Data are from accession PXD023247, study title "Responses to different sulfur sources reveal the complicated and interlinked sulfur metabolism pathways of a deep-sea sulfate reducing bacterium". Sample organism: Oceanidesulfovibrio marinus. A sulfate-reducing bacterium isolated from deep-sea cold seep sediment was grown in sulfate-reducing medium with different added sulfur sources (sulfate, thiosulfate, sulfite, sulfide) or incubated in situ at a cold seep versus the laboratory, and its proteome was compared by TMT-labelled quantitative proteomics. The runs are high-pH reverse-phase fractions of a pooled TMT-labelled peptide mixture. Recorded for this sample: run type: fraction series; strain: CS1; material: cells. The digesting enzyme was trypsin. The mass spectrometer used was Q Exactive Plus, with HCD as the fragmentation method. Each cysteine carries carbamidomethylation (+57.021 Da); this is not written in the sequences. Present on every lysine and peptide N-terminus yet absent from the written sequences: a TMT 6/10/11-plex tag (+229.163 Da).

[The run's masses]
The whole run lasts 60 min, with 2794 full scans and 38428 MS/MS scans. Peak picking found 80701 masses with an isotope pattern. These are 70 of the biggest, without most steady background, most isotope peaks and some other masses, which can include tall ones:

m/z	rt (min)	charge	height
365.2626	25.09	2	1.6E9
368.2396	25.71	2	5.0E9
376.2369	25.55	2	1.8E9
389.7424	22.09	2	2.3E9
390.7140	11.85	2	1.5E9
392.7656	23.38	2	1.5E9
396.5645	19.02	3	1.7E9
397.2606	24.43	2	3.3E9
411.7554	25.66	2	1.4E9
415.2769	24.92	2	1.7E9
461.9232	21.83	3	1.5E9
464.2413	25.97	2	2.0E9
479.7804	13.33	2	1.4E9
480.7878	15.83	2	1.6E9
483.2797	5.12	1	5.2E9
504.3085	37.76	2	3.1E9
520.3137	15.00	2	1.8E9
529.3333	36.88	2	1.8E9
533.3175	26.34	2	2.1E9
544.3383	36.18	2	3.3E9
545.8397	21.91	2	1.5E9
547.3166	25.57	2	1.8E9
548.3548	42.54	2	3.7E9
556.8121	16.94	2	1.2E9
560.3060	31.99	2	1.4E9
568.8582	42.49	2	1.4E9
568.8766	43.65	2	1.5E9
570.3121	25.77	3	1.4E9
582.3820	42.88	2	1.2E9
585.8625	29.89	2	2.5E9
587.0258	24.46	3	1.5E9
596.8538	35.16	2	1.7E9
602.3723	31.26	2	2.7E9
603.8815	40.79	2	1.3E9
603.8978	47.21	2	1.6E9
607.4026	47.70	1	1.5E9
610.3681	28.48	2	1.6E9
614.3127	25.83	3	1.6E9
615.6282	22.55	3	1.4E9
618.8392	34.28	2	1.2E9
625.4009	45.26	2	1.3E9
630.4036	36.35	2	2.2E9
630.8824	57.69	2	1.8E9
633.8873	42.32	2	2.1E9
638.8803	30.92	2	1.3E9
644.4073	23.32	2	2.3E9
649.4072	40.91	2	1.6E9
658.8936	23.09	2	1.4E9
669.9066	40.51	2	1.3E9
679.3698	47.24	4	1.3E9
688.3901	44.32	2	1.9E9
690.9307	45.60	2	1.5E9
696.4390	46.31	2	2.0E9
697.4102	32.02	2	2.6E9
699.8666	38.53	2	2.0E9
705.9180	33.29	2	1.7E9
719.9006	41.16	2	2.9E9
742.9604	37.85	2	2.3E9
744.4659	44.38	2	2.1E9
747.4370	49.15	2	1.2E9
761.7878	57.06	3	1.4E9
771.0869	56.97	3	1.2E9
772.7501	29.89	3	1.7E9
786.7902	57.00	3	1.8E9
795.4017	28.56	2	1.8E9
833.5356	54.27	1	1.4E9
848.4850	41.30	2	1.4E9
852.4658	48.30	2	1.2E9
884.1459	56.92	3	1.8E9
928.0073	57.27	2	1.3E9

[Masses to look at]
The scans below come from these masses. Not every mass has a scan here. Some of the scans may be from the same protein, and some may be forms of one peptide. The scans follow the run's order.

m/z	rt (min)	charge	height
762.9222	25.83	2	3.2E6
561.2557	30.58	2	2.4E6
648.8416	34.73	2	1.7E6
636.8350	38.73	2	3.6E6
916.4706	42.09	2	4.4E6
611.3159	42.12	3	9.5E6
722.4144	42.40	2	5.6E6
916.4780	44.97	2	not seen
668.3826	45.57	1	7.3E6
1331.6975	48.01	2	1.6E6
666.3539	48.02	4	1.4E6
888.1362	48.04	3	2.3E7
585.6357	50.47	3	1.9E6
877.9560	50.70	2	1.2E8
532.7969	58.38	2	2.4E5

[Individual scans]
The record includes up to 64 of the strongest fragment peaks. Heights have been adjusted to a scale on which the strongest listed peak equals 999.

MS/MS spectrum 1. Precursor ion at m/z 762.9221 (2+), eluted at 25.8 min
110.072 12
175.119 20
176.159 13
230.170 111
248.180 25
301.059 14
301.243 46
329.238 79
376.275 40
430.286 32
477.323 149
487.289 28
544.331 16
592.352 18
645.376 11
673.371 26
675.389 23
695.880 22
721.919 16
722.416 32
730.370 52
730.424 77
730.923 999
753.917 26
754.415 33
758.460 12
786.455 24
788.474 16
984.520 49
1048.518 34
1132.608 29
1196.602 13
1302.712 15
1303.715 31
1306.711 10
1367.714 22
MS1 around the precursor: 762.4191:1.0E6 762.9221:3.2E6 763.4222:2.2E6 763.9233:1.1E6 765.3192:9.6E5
Peptide matches:
* VTNELM[Oxidation]DTK (confident)
From: Copper resistance system multicopper oxidase (E8L03_02415, A0ABX6NDL7)
Peak labels: 730.923 [p-CH4SO²⁺], 477.323 [y2], 230.170 [tag ion], 329.238 [b1], 984.520 [b7-CH4SO], 301.243 [a1], 376.275 [y1], 1048.518 [b7], 754.415 [p-H2O²⁺ 13C], 430.286 [b2], 1132.608 [y8-CH4SO], 673.371 [b4], 753.917 [p-H2O²⁺], 786.455 [b5], 675.389 [y4-CH4SO], 592.352 [y3], 788.474 [y5-CH4SO], 544.331 [b3], 1196.602 [y8], 758.460 [a5], 645.376 [a4]

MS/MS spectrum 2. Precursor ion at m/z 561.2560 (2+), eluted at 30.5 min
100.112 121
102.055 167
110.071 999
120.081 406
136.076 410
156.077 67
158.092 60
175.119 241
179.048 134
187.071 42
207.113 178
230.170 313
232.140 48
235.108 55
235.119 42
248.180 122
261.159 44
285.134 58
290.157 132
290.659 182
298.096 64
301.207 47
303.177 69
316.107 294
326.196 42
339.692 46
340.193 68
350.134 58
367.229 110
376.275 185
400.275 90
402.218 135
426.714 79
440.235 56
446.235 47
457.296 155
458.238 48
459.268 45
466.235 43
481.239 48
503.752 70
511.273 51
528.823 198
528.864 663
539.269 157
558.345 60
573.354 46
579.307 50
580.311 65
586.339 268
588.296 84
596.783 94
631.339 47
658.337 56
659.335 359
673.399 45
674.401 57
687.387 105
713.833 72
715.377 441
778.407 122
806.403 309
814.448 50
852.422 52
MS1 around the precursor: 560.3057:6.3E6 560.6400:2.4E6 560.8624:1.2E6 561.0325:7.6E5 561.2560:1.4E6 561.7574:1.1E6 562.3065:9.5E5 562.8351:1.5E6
Peptide matches:
* GDWAFHC (fairly confident)
From: Copper resistance system multicopper oxidase (E8L03_02415, A0ABX6NDL7)
Peak labels: 110.071 [imm H], 120.081 [imm F], 659.335 [b4], 230.170 [tag ion], 806.403 [b5], 316.107 [y2], 402.218 [b2], 179.048 [y1], 778.407 [a5], 588.296 [b3], 298.096 [y2-H2O], 631.339 [a4]

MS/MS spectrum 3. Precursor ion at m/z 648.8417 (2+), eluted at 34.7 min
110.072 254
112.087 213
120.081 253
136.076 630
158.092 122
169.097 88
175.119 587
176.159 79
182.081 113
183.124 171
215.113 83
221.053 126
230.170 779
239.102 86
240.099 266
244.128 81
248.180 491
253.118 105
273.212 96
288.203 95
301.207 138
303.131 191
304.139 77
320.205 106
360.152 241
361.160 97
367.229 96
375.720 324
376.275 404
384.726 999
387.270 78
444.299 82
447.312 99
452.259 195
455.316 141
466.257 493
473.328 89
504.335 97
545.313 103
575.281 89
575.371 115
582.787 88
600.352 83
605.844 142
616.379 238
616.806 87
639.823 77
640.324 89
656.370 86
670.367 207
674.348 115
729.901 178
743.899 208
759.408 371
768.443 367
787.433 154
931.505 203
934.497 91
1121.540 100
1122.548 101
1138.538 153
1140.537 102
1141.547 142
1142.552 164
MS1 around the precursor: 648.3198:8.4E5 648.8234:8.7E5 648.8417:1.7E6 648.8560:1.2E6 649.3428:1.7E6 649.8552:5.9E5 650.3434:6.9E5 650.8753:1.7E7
Peptide matches:
* ANCVIFMGR (confident)
From: CDP-glycerol--poly(Glycerophosphate) glycerophosphotransferase (E8L03_01315, A0ABX6NAN5)
Peak labels: 230.170 [tag ion], 175.119 [y1], 120.081 [imm F], 112.087 [imm R-NH3], 787.433 [b5], 301.207 [b1], 158.092 [y1-NH3], 674.348 [b4], 273.212 [a1], 934.497 [b6], 575.281 [b3], 640.324 [p-NH3²⁺], 215.113 [y2-NH3]

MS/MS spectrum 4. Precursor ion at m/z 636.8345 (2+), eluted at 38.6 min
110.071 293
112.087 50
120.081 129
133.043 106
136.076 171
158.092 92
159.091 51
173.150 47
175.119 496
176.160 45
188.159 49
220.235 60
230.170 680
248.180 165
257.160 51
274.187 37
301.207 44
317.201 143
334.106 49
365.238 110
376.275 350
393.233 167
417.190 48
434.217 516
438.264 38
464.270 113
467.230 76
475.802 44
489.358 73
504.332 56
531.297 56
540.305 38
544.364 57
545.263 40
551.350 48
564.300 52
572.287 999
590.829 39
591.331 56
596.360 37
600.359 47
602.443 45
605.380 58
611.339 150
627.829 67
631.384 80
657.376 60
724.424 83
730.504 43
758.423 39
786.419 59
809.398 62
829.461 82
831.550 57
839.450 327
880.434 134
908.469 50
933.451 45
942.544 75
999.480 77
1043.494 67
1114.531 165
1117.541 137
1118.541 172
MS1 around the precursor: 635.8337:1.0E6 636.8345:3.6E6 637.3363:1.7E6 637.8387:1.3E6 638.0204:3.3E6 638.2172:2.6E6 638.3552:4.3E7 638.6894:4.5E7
Peptide matches:
* YAFLDCVR (confident)
From: CDP-glycerol--poly(Glycerophosphate) glycerophosphotransferase (E8L03_01315, A0ABX6NAN5)
Peak labels: 230.170 [tag ion], 434.217 [y3], 175.119 [y1], 839.450 [b5], 136.076 [imm Y], 393.233 [b1], 611.339 [b3], 880.434 [y7], 120.081 [imm F], 464.270 [b2], 365.238 [a1], 133.043 [imm C(cam)], 158.092 [y1-NH3], 724.424 [b4], 999.480 [b6], 627.829 [p-H2O²⁺], 809.398 [y6], 257.160 [y2-NH3], 112.087 [imm R-NH3], 417.190 [y3-NH3], 274.187 [y2]

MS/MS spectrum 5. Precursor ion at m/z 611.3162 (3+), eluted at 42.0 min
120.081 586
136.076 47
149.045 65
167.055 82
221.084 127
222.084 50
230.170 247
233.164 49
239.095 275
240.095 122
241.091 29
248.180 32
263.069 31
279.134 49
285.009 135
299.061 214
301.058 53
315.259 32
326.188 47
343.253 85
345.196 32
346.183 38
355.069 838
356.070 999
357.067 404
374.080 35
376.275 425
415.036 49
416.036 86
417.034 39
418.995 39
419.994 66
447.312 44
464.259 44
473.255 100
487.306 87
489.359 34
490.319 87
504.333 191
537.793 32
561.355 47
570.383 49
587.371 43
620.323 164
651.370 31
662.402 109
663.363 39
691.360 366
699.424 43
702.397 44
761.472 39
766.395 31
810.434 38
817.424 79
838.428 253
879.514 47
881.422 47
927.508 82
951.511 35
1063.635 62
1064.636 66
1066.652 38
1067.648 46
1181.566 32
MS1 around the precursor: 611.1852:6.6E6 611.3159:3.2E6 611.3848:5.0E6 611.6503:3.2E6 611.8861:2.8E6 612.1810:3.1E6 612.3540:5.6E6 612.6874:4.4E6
Peptide matches:
* DQFAFLDDM[Oxidation]QK (confident)
From: ABC transporter substrate-binding protein (E8L03_12700, A0ABX6NI48)
Peak labels: 120.081 [imm F], 376.275 [y1], 691.360 [b4], 838.428 [b5], 230.170 [tag ion], 504.333 [y2], 620.323 [b3], 473.255 [b2], 487.306 [y2-NH3], 817.424 [y5-CH4SO], 326.188 [y3²⁺], 881.422 [y5], 702.397 [y4-CH4SO], 587.371 [y3-CH4SO], 663.363 [a4], 810.434 [a5], 951.511 [b6], 1181.566 [b8], 345.196 [b1], 651.370 [y3], 766.395 [y4]

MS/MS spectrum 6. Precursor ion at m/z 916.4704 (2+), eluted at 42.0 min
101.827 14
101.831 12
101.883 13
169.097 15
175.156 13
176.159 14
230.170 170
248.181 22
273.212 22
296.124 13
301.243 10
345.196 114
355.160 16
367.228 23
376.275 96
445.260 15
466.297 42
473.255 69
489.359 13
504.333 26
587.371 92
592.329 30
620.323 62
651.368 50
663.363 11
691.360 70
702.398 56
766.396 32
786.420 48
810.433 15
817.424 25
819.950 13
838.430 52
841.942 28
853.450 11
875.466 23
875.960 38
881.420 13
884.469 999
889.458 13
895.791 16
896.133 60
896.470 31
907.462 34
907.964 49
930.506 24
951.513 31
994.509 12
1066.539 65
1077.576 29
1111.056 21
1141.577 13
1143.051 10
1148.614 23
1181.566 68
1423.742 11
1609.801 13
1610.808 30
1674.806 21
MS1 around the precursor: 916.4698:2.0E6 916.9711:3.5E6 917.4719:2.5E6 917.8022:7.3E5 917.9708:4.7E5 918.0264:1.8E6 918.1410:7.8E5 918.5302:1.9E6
Same neutral mass as scan 5, in a different charge state and at about the same time. The peaks in common include scan 5's b5, b6, b8, y1, y2, y3, y4 and y5.
Peptide matches:
* DQFAFLDDM[Oxidation]QK (confident)
From: ABC transporter substrate-binding protein (E8L03_12700, A0ABX6NI48)
Peak labels: 884.469 [p-CH4SO²⁺], 230.170 [tag ion], 345.196 [b1], 376.275 [y1], 587.371 [y3-CH4SO], 691.360 [b4], 473.255 [b2], 1181.566 [b8], 1066.539 [b7], 620.323 [b3], 702.398 [y4-CH4SO], 838.430 [b5], 651.368 [y3], 907.964 [p-H2O²⁺ 13C], 907.462 [p-H2O²⁺], 766.396 [y4], 951.513 [b6], 592.329 [a3], 1077.576 [y7-CH4SO], 504.333 [y2], 817.424 [y5-CH4SO], 930.506 [y6-CH4SO], 1148.614 [y8-CH4SO], 445.260 [a2], 810.433 [a5], 881.420 [y5], 1141.577 [y7], 994.509 [y6], 663.363 [a4], 1423.742 [y10-CH4SO]

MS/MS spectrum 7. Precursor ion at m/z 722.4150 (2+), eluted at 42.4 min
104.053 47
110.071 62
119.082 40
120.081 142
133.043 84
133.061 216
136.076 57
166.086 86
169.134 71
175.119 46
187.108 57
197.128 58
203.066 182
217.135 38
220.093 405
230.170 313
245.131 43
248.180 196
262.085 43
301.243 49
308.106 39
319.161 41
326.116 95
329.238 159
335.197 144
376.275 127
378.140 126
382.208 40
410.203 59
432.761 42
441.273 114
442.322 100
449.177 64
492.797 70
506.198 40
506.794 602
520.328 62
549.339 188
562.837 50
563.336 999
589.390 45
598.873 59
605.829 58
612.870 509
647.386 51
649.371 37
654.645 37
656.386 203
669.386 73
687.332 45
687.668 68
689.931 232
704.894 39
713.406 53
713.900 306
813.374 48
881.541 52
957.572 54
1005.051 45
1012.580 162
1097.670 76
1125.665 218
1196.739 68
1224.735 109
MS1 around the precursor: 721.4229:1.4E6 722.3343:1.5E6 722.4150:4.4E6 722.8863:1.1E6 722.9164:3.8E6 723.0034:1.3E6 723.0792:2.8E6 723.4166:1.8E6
Peptide matches:
* ARPDVLMLVSN (confident)
From: ABC transporter substrate-binding protein (E8L03_12700, A0ABX6NI48)
Peak labels: 563.336 [b8²⁺], 506.794 [b7²⁺], 612.870 [b9²⁺], 220.093 [y2], 230.170 [tag ion], 713.900 [p-NH3²⁺], 1125.665 [b8], 133.061 [y1], 656.386 [b10²⁺], 203.066 [y2-NH3], 1012.580 [b7], 441.273 [b6²⁺], 1224.735 [b9], 1097.670 [a8], 669.386 [b4], 1196.739 [a9], 187.108 [int(VS)], 713.406 [p-H2O²⁺], 881.541 [b6], 647.386 [b10-H2O²⁺], 104.053 [imm M], 245.131 [int(LM)], 432.761 [b6-NH3²⁺], 319.161 [y3], 217.135 [int(LM-CO)]

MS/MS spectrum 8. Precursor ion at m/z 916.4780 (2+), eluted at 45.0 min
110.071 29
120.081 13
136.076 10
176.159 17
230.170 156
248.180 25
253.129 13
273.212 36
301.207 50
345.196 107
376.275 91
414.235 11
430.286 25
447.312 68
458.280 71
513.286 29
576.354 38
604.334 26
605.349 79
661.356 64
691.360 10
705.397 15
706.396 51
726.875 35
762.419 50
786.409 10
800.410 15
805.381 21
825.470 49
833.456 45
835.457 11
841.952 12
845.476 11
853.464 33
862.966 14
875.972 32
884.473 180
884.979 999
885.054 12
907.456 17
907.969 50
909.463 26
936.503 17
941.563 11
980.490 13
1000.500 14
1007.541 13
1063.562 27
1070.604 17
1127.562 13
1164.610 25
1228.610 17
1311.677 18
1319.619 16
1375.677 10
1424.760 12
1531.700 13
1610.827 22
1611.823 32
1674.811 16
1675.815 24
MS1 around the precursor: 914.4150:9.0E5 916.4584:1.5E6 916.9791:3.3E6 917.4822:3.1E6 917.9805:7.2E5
Same neutral mass as scan 5, in a different charge state, but 3 min later. The peaks in common include that scan's b1, b4 and y1.
Peptide matches:
* DQFAFLDDM[Oxidation]QK (fairly confident)
From: ABC transporter substrate-binding protein (E8L03_12700, A0ABX6NI48)
Peak labels: 884.473 [p-CH4SO²⁺], 230.170 [tag ion], 345.196 [b1], 376.275 [y1], 907.969 [p-NH3²⁺], 907.456 [p-H2O²⁺], 120.081 [imm F], 691.360 [b4]

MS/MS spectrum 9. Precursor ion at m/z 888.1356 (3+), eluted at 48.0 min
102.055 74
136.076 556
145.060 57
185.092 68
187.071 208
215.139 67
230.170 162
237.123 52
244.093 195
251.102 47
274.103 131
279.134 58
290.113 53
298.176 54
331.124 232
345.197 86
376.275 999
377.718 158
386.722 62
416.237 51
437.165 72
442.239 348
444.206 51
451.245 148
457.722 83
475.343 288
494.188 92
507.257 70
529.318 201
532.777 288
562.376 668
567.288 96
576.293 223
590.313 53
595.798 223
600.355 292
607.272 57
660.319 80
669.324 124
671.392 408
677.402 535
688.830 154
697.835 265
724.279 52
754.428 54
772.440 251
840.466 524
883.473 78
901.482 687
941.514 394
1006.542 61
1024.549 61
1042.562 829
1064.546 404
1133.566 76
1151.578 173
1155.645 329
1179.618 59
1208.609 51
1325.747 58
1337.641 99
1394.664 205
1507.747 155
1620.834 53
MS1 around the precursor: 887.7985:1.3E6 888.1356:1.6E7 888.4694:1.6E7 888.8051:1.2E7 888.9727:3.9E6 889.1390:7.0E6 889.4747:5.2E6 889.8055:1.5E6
Peptide matches:
* DALAATEYSGEGLITTYDSVK (confident)
From: ABC transporter substrate-binding protein (E8L03_12700, A0ABX6NI48)
Peak labels: 376.275 [y1], 1042.562 [y7], 901.482 [b7], 562.376 [y3], 136.076 [imm Y], 677.402 [y4], 840.466 [y5], 671.392 [b5], 1064.546 [b8], 941.514 [y6], 1155.645 [y8], 600.355 [b4], 475.343 [y2], 772.440 [b6], 331.124 [int(SGEG)], 187.071 [int(GE)], 1394.664 [b12], 529.318 [b3], 244.093 [int(GEG)], 1151.578 [b9], 230.170 [tag ion], 1507.747 [b13], 274.103 [int(SGE)], 1337.641 [b11], 345.197 [b1], 883.473 [b7-H2O], 1133.566 [b9-H2O], 102.055 [imm E], 437.165 [int(EYSG)], 215.139 [int(IT)], 1024.549 [y7-H2O], 1325.747 [y10], 145.060 [int(SG)], 754.428 [b6-H2O], 1620.834 [b14], 416.237 [b2], 1208.609 [b10], 251.102 [int(YS)]

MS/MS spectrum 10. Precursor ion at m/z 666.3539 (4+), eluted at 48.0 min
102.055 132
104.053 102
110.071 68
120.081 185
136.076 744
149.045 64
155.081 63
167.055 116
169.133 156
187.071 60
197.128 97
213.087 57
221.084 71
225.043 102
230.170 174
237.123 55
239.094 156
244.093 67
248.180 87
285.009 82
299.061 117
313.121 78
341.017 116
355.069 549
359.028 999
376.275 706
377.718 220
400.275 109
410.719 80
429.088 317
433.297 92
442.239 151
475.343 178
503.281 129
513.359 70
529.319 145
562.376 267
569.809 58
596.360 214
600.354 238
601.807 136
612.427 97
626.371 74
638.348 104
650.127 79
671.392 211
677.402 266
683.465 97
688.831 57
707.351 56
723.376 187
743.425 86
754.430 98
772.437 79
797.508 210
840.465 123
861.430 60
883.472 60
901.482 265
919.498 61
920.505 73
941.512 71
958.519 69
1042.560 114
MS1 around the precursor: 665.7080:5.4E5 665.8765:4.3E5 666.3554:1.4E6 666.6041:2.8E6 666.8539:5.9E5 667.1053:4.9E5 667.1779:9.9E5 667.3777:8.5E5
The same neutral mass as scan 9, at another charge and at about the same time. The peaks in common include that scan's b7, y1, y2, y3, y4, y5, y6 and y7.
Peptide matches:
* DALAATEYSGEGLITTYDSVK (confident)
From: ABC transporter substrate-binding protein (E8L03_12700, A0ABX6NI48)
Peak labels: 136.076 [imm Y], 376.275 [y1], 562.376 [y3], 677.402 [y4], 901.482 [b7], 600.354 [b4], 671.392 [b5], 475.343 [y2], 230.170 [tag ion], 529.319 [b3], 102.055 [imm E], 840.465 [y5], 1042.560 [y7], 754.430 [b6-H2O], 772.437 [b6], 941.512 [y6], 244.093 [int(GEG)], 883.472 [b7-H2O], 569.809 [y8-NH3²⁺]

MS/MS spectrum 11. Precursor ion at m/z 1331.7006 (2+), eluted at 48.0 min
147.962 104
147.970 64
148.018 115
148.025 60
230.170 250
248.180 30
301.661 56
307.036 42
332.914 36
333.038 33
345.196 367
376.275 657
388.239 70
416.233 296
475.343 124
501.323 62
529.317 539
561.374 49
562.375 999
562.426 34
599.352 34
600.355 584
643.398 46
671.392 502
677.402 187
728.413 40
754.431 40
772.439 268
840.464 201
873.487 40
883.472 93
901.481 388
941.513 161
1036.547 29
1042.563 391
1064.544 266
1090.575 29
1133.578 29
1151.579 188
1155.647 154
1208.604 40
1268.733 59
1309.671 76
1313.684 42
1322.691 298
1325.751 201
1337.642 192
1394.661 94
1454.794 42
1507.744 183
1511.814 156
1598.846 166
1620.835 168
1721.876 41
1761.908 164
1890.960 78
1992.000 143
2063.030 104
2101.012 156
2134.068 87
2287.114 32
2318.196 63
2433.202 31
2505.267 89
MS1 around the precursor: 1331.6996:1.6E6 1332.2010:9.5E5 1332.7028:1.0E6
The same neutral mass as scan 10, at another charge and at about the same time. The peaks in common include that scan's b7, y1, y2, y3, y4, y5, y6 and y7.
Peptide matches:
* DALAATEYSGEGLITTYDSVK (confident)
From: ABC transporter substrate-binding protein (E8L03_12700, A0ABX6NI48)
Peak labels: 562.375 [y3], 376.275 [y1], 600.355 [b4], 529.317 [b3], 671.392 [b5], 1042.563 [y7], 901.481 [b7], 345.196 [b1], 1322.691 [p-H2O²⁺], 416.233 [b2], 772.439 [b6], 1064.544 [b8], 230.170 [tag ion], 840.464 [y5], 1325.751 [y10], 1337.642 [b11], 1151.579 [b9], 677.402 [y4], 1507.744 [b13], 1620.835 [b14], 1598.846 [y13], 1761.908 [y14], 941.513 [y6], 2101.012 [b18], 1511.814 [y12], 1155.647 [y8], 1992.000 [y16], 475.343 [y2], 2063.030 [y17], 1394.661 [b12], 883.472 [b7-H2O], 2134.068 [y18], 1890.960 [y15], 388.239 [a2], 2318.196 [y20], 501.323 [a3], 1268.733 [y9], 643.398 [a5], 1454.794 [y11], 1721.876 [b15], 754.431 [b6-H2O], 873.487 [a7], 1208.604 [b10], 2287.114 [b20], 1036.547 [a8]

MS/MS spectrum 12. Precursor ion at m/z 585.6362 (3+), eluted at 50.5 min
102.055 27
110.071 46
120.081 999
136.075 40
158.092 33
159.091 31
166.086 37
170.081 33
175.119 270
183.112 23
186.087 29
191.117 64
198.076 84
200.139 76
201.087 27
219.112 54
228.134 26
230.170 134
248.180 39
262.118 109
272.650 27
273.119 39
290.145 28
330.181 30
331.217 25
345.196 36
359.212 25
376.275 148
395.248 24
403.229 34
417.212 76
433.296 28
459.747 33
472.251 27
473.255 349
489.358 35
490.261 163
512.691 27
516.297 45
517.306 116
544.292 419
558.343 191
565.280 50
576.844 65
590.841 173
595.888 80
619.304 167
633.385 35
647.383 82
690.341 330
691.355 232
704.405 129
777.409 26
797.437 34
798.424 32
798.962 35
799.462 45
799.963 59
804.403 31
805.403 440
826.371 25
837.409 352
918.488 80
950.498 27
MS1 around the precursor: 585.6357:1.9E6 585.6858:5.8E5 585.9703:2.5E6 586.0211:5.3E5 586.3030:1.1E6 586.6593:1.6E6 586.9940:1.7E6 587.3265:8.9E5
Peptide matches:
* DQAFNIFAESLDR (confident)
From: Copper resistance system multicopper oxidase (E8L03_02415, A0ABX6NDL7)
Peak labels: 120.081 [imm F], 805.403 [b5], 544.292 [b3], 837.409 [y7], 473.255 [b2], 690.341 [y6], 175.119 [y1], 691.355 [b4], 619.304 [y5], 490.261 [y4], 230.170 [tag ion], 262.118 [int(FN)], 918.488 [b6], 200.139 [int(NI-CO)], 191.117 [int(AF-CO)], 219.112 [int(AF)], 516.297 [a3], 273.119 [y2-NH3], 345.196 [b1], 403.229 [y3], 158.092 [y1-NH3], 290.145 [y2], 950.498 [y8], 472.251 [y4-H2O], 201.087 [int(AE)], 102.055 [imm E], 228.134 [int(NI)], 777.409 [a5]

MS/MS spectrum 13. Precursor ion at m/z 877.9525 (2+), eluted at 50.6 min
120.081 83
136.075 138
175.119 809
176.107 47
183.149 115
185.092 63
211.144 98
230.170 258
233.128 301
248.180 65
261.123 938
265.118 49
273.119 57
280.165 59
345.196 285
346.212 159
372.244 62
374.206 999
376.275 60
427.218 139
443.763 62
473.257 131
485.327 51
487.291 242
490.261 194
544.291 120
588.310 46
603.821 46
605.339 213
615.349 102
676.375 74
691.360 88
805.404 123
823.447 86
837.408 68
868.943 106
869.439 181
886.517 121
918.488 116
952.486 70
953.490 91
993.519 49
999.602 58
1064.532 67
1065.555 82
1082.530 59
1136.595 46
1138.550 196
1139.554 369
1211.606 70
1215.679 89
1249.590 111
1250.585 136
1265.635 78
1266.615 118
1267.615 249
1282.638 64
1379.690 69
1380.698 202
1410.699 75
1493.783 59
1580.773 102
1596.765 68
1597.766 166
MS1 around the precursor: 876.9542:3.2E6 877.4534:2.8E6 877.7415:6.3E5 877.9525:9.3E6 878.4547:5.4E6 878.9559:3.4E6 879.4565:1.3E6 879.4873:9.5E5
The same neutral mass as scan 12, at another charge and at about the same time. Recurring here: that scan's b2, b3, b4, b5, b6, y1, y4 and y7.
Peptide matches:
* DQAFNIFAESLDR (confident)
From: Copper resistance system multicopper oxidase (E8L03_02415, A0ABX6NDL7)
Peak labels: 175.119 [y1], 345.196 [b1], 230.170 [tag ion], 490.261 [y4], 869.439 [p-NH3²⁺], 473.257 [b2], 805.404 [b5], 544.291 [b3], 918.488 [b6], 868.943 [p-H2O²⁺], 1580.773 [b12], 691.360 [b4], 120.081 [imm F], 1065.555 [b7], 1265.635 [b9], 1410.699 [y12], 1211.606 [y10], 837.408 [y7], 1064.532 [y9], 1282.638 [y11], 273.119 [y2-NH3], 1136.595 [b8]

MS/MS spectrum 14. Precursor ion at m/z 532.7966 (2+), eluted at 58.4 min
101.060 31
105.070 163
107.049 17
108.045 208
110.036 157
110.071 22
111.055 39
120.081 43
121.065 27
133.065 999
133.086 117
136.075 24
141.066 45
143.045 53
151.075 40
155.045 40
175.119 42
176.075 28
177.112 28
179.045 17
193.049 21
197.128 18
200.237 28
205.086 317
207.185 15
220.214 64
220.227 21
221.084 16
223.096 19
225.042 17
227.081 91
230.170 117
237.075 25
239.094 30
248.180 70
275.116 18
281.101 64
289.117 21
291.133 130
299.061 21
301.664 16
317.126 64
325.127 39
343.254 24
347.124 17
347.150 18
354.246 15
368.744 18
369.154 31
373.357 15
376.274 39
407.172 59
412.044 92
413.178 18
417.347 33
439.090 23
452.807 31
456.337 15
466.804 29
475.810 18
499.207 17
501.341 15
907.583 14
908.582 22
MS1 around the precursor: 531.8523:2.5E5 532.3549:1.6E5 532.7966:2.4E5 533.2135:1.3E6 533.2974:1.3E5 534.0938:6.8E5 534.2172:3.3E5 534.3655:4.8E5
Peptide matches: no confident match

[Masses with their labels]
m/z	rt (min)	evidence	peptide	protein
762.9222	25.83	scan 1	VTNELM[Oxidation]DTK	Copper resistance system multicopper oxidase (A0ABX6NDL7)
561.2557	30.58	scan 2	GDWAFHC	Copper resistance system multicopper oxidase (A0ABX6NDL7)
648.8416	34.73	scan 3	ANCVIFMGR	CDP-glycerol--poly(Glycerophosphate) glycerophosphotransferase (A0ABX6NAN5)
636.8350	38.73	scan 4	YAFLDCVR	CDP-glycerol--poly(Glycerophosphate) glycerophosphotransferase (A0ABX6NAN5)
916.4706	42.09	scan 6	DQFAFLDDM[Oxidation]QK	ABC transporter substrate-binding protein (A0ABX6NI48)
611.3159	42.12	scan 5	DQFAFLDDM[Oxidation]QK	ABC transporter substrate-binding protein (A0ABX6NI48)
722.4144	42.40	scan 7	ARPDVLMLVSN	ABC transporter substrate-binding protein (A0ABX6NI48)
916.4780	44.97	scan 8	DQFAFLDDM[Oxidation]QK	ABC transporter substrate-binding protein (A0ABX6NI48)
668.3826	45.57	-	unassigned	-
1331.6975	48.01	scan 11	DALAATEYSGEGLITTYDSVK	ABC transporter substrate-binding protein (A0ABX6NI48)
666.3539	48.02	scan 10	DALAATEYSGEGLITTYDSVK	ABC transporter substrate-binding protein (A0ABX6NI48)
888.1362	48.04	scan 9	DALAATEYSGEGLITTYDSVK	ABC transporter substrate-binding protein (A0ABX6NI48)
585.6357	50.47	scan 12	DQAFNIFAESLDR	Copper resistance system multicopper oxidase (A0ABX6NDL7)
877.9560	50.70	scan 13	DQAFNIFAESLDR	Copper resistance system multicopper oxidase (A0ABX6NDL7)
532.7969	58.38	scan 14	unassigned	-

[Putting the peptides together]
- Scans 1, 2, 12 and 13: 3 peptides of Copper resistance system multicopper oxidase (E8L03_02415, A0ABX6NDL7). These scans cover residues 91-99, 330-342 and 566-572 of its 589 residues.
- Scans 3 and 4: 2 peptides of CDP-glycerol--poly(Glycerophosphate) glycerophosphotransferase (E8L03_01315, A0ABX6NAN5). These scans cover residues 23-31 and 42-49 of its 414 residues.
- Scans 5, 6, 7, 8, 9, 10 and 11: 3 peptides of ABC transporter substrate-binding protein (E8L03_12700, A0ABX6NI48). These scans cover residues 158-168, 228-238 and 343-363 of its 411 residues.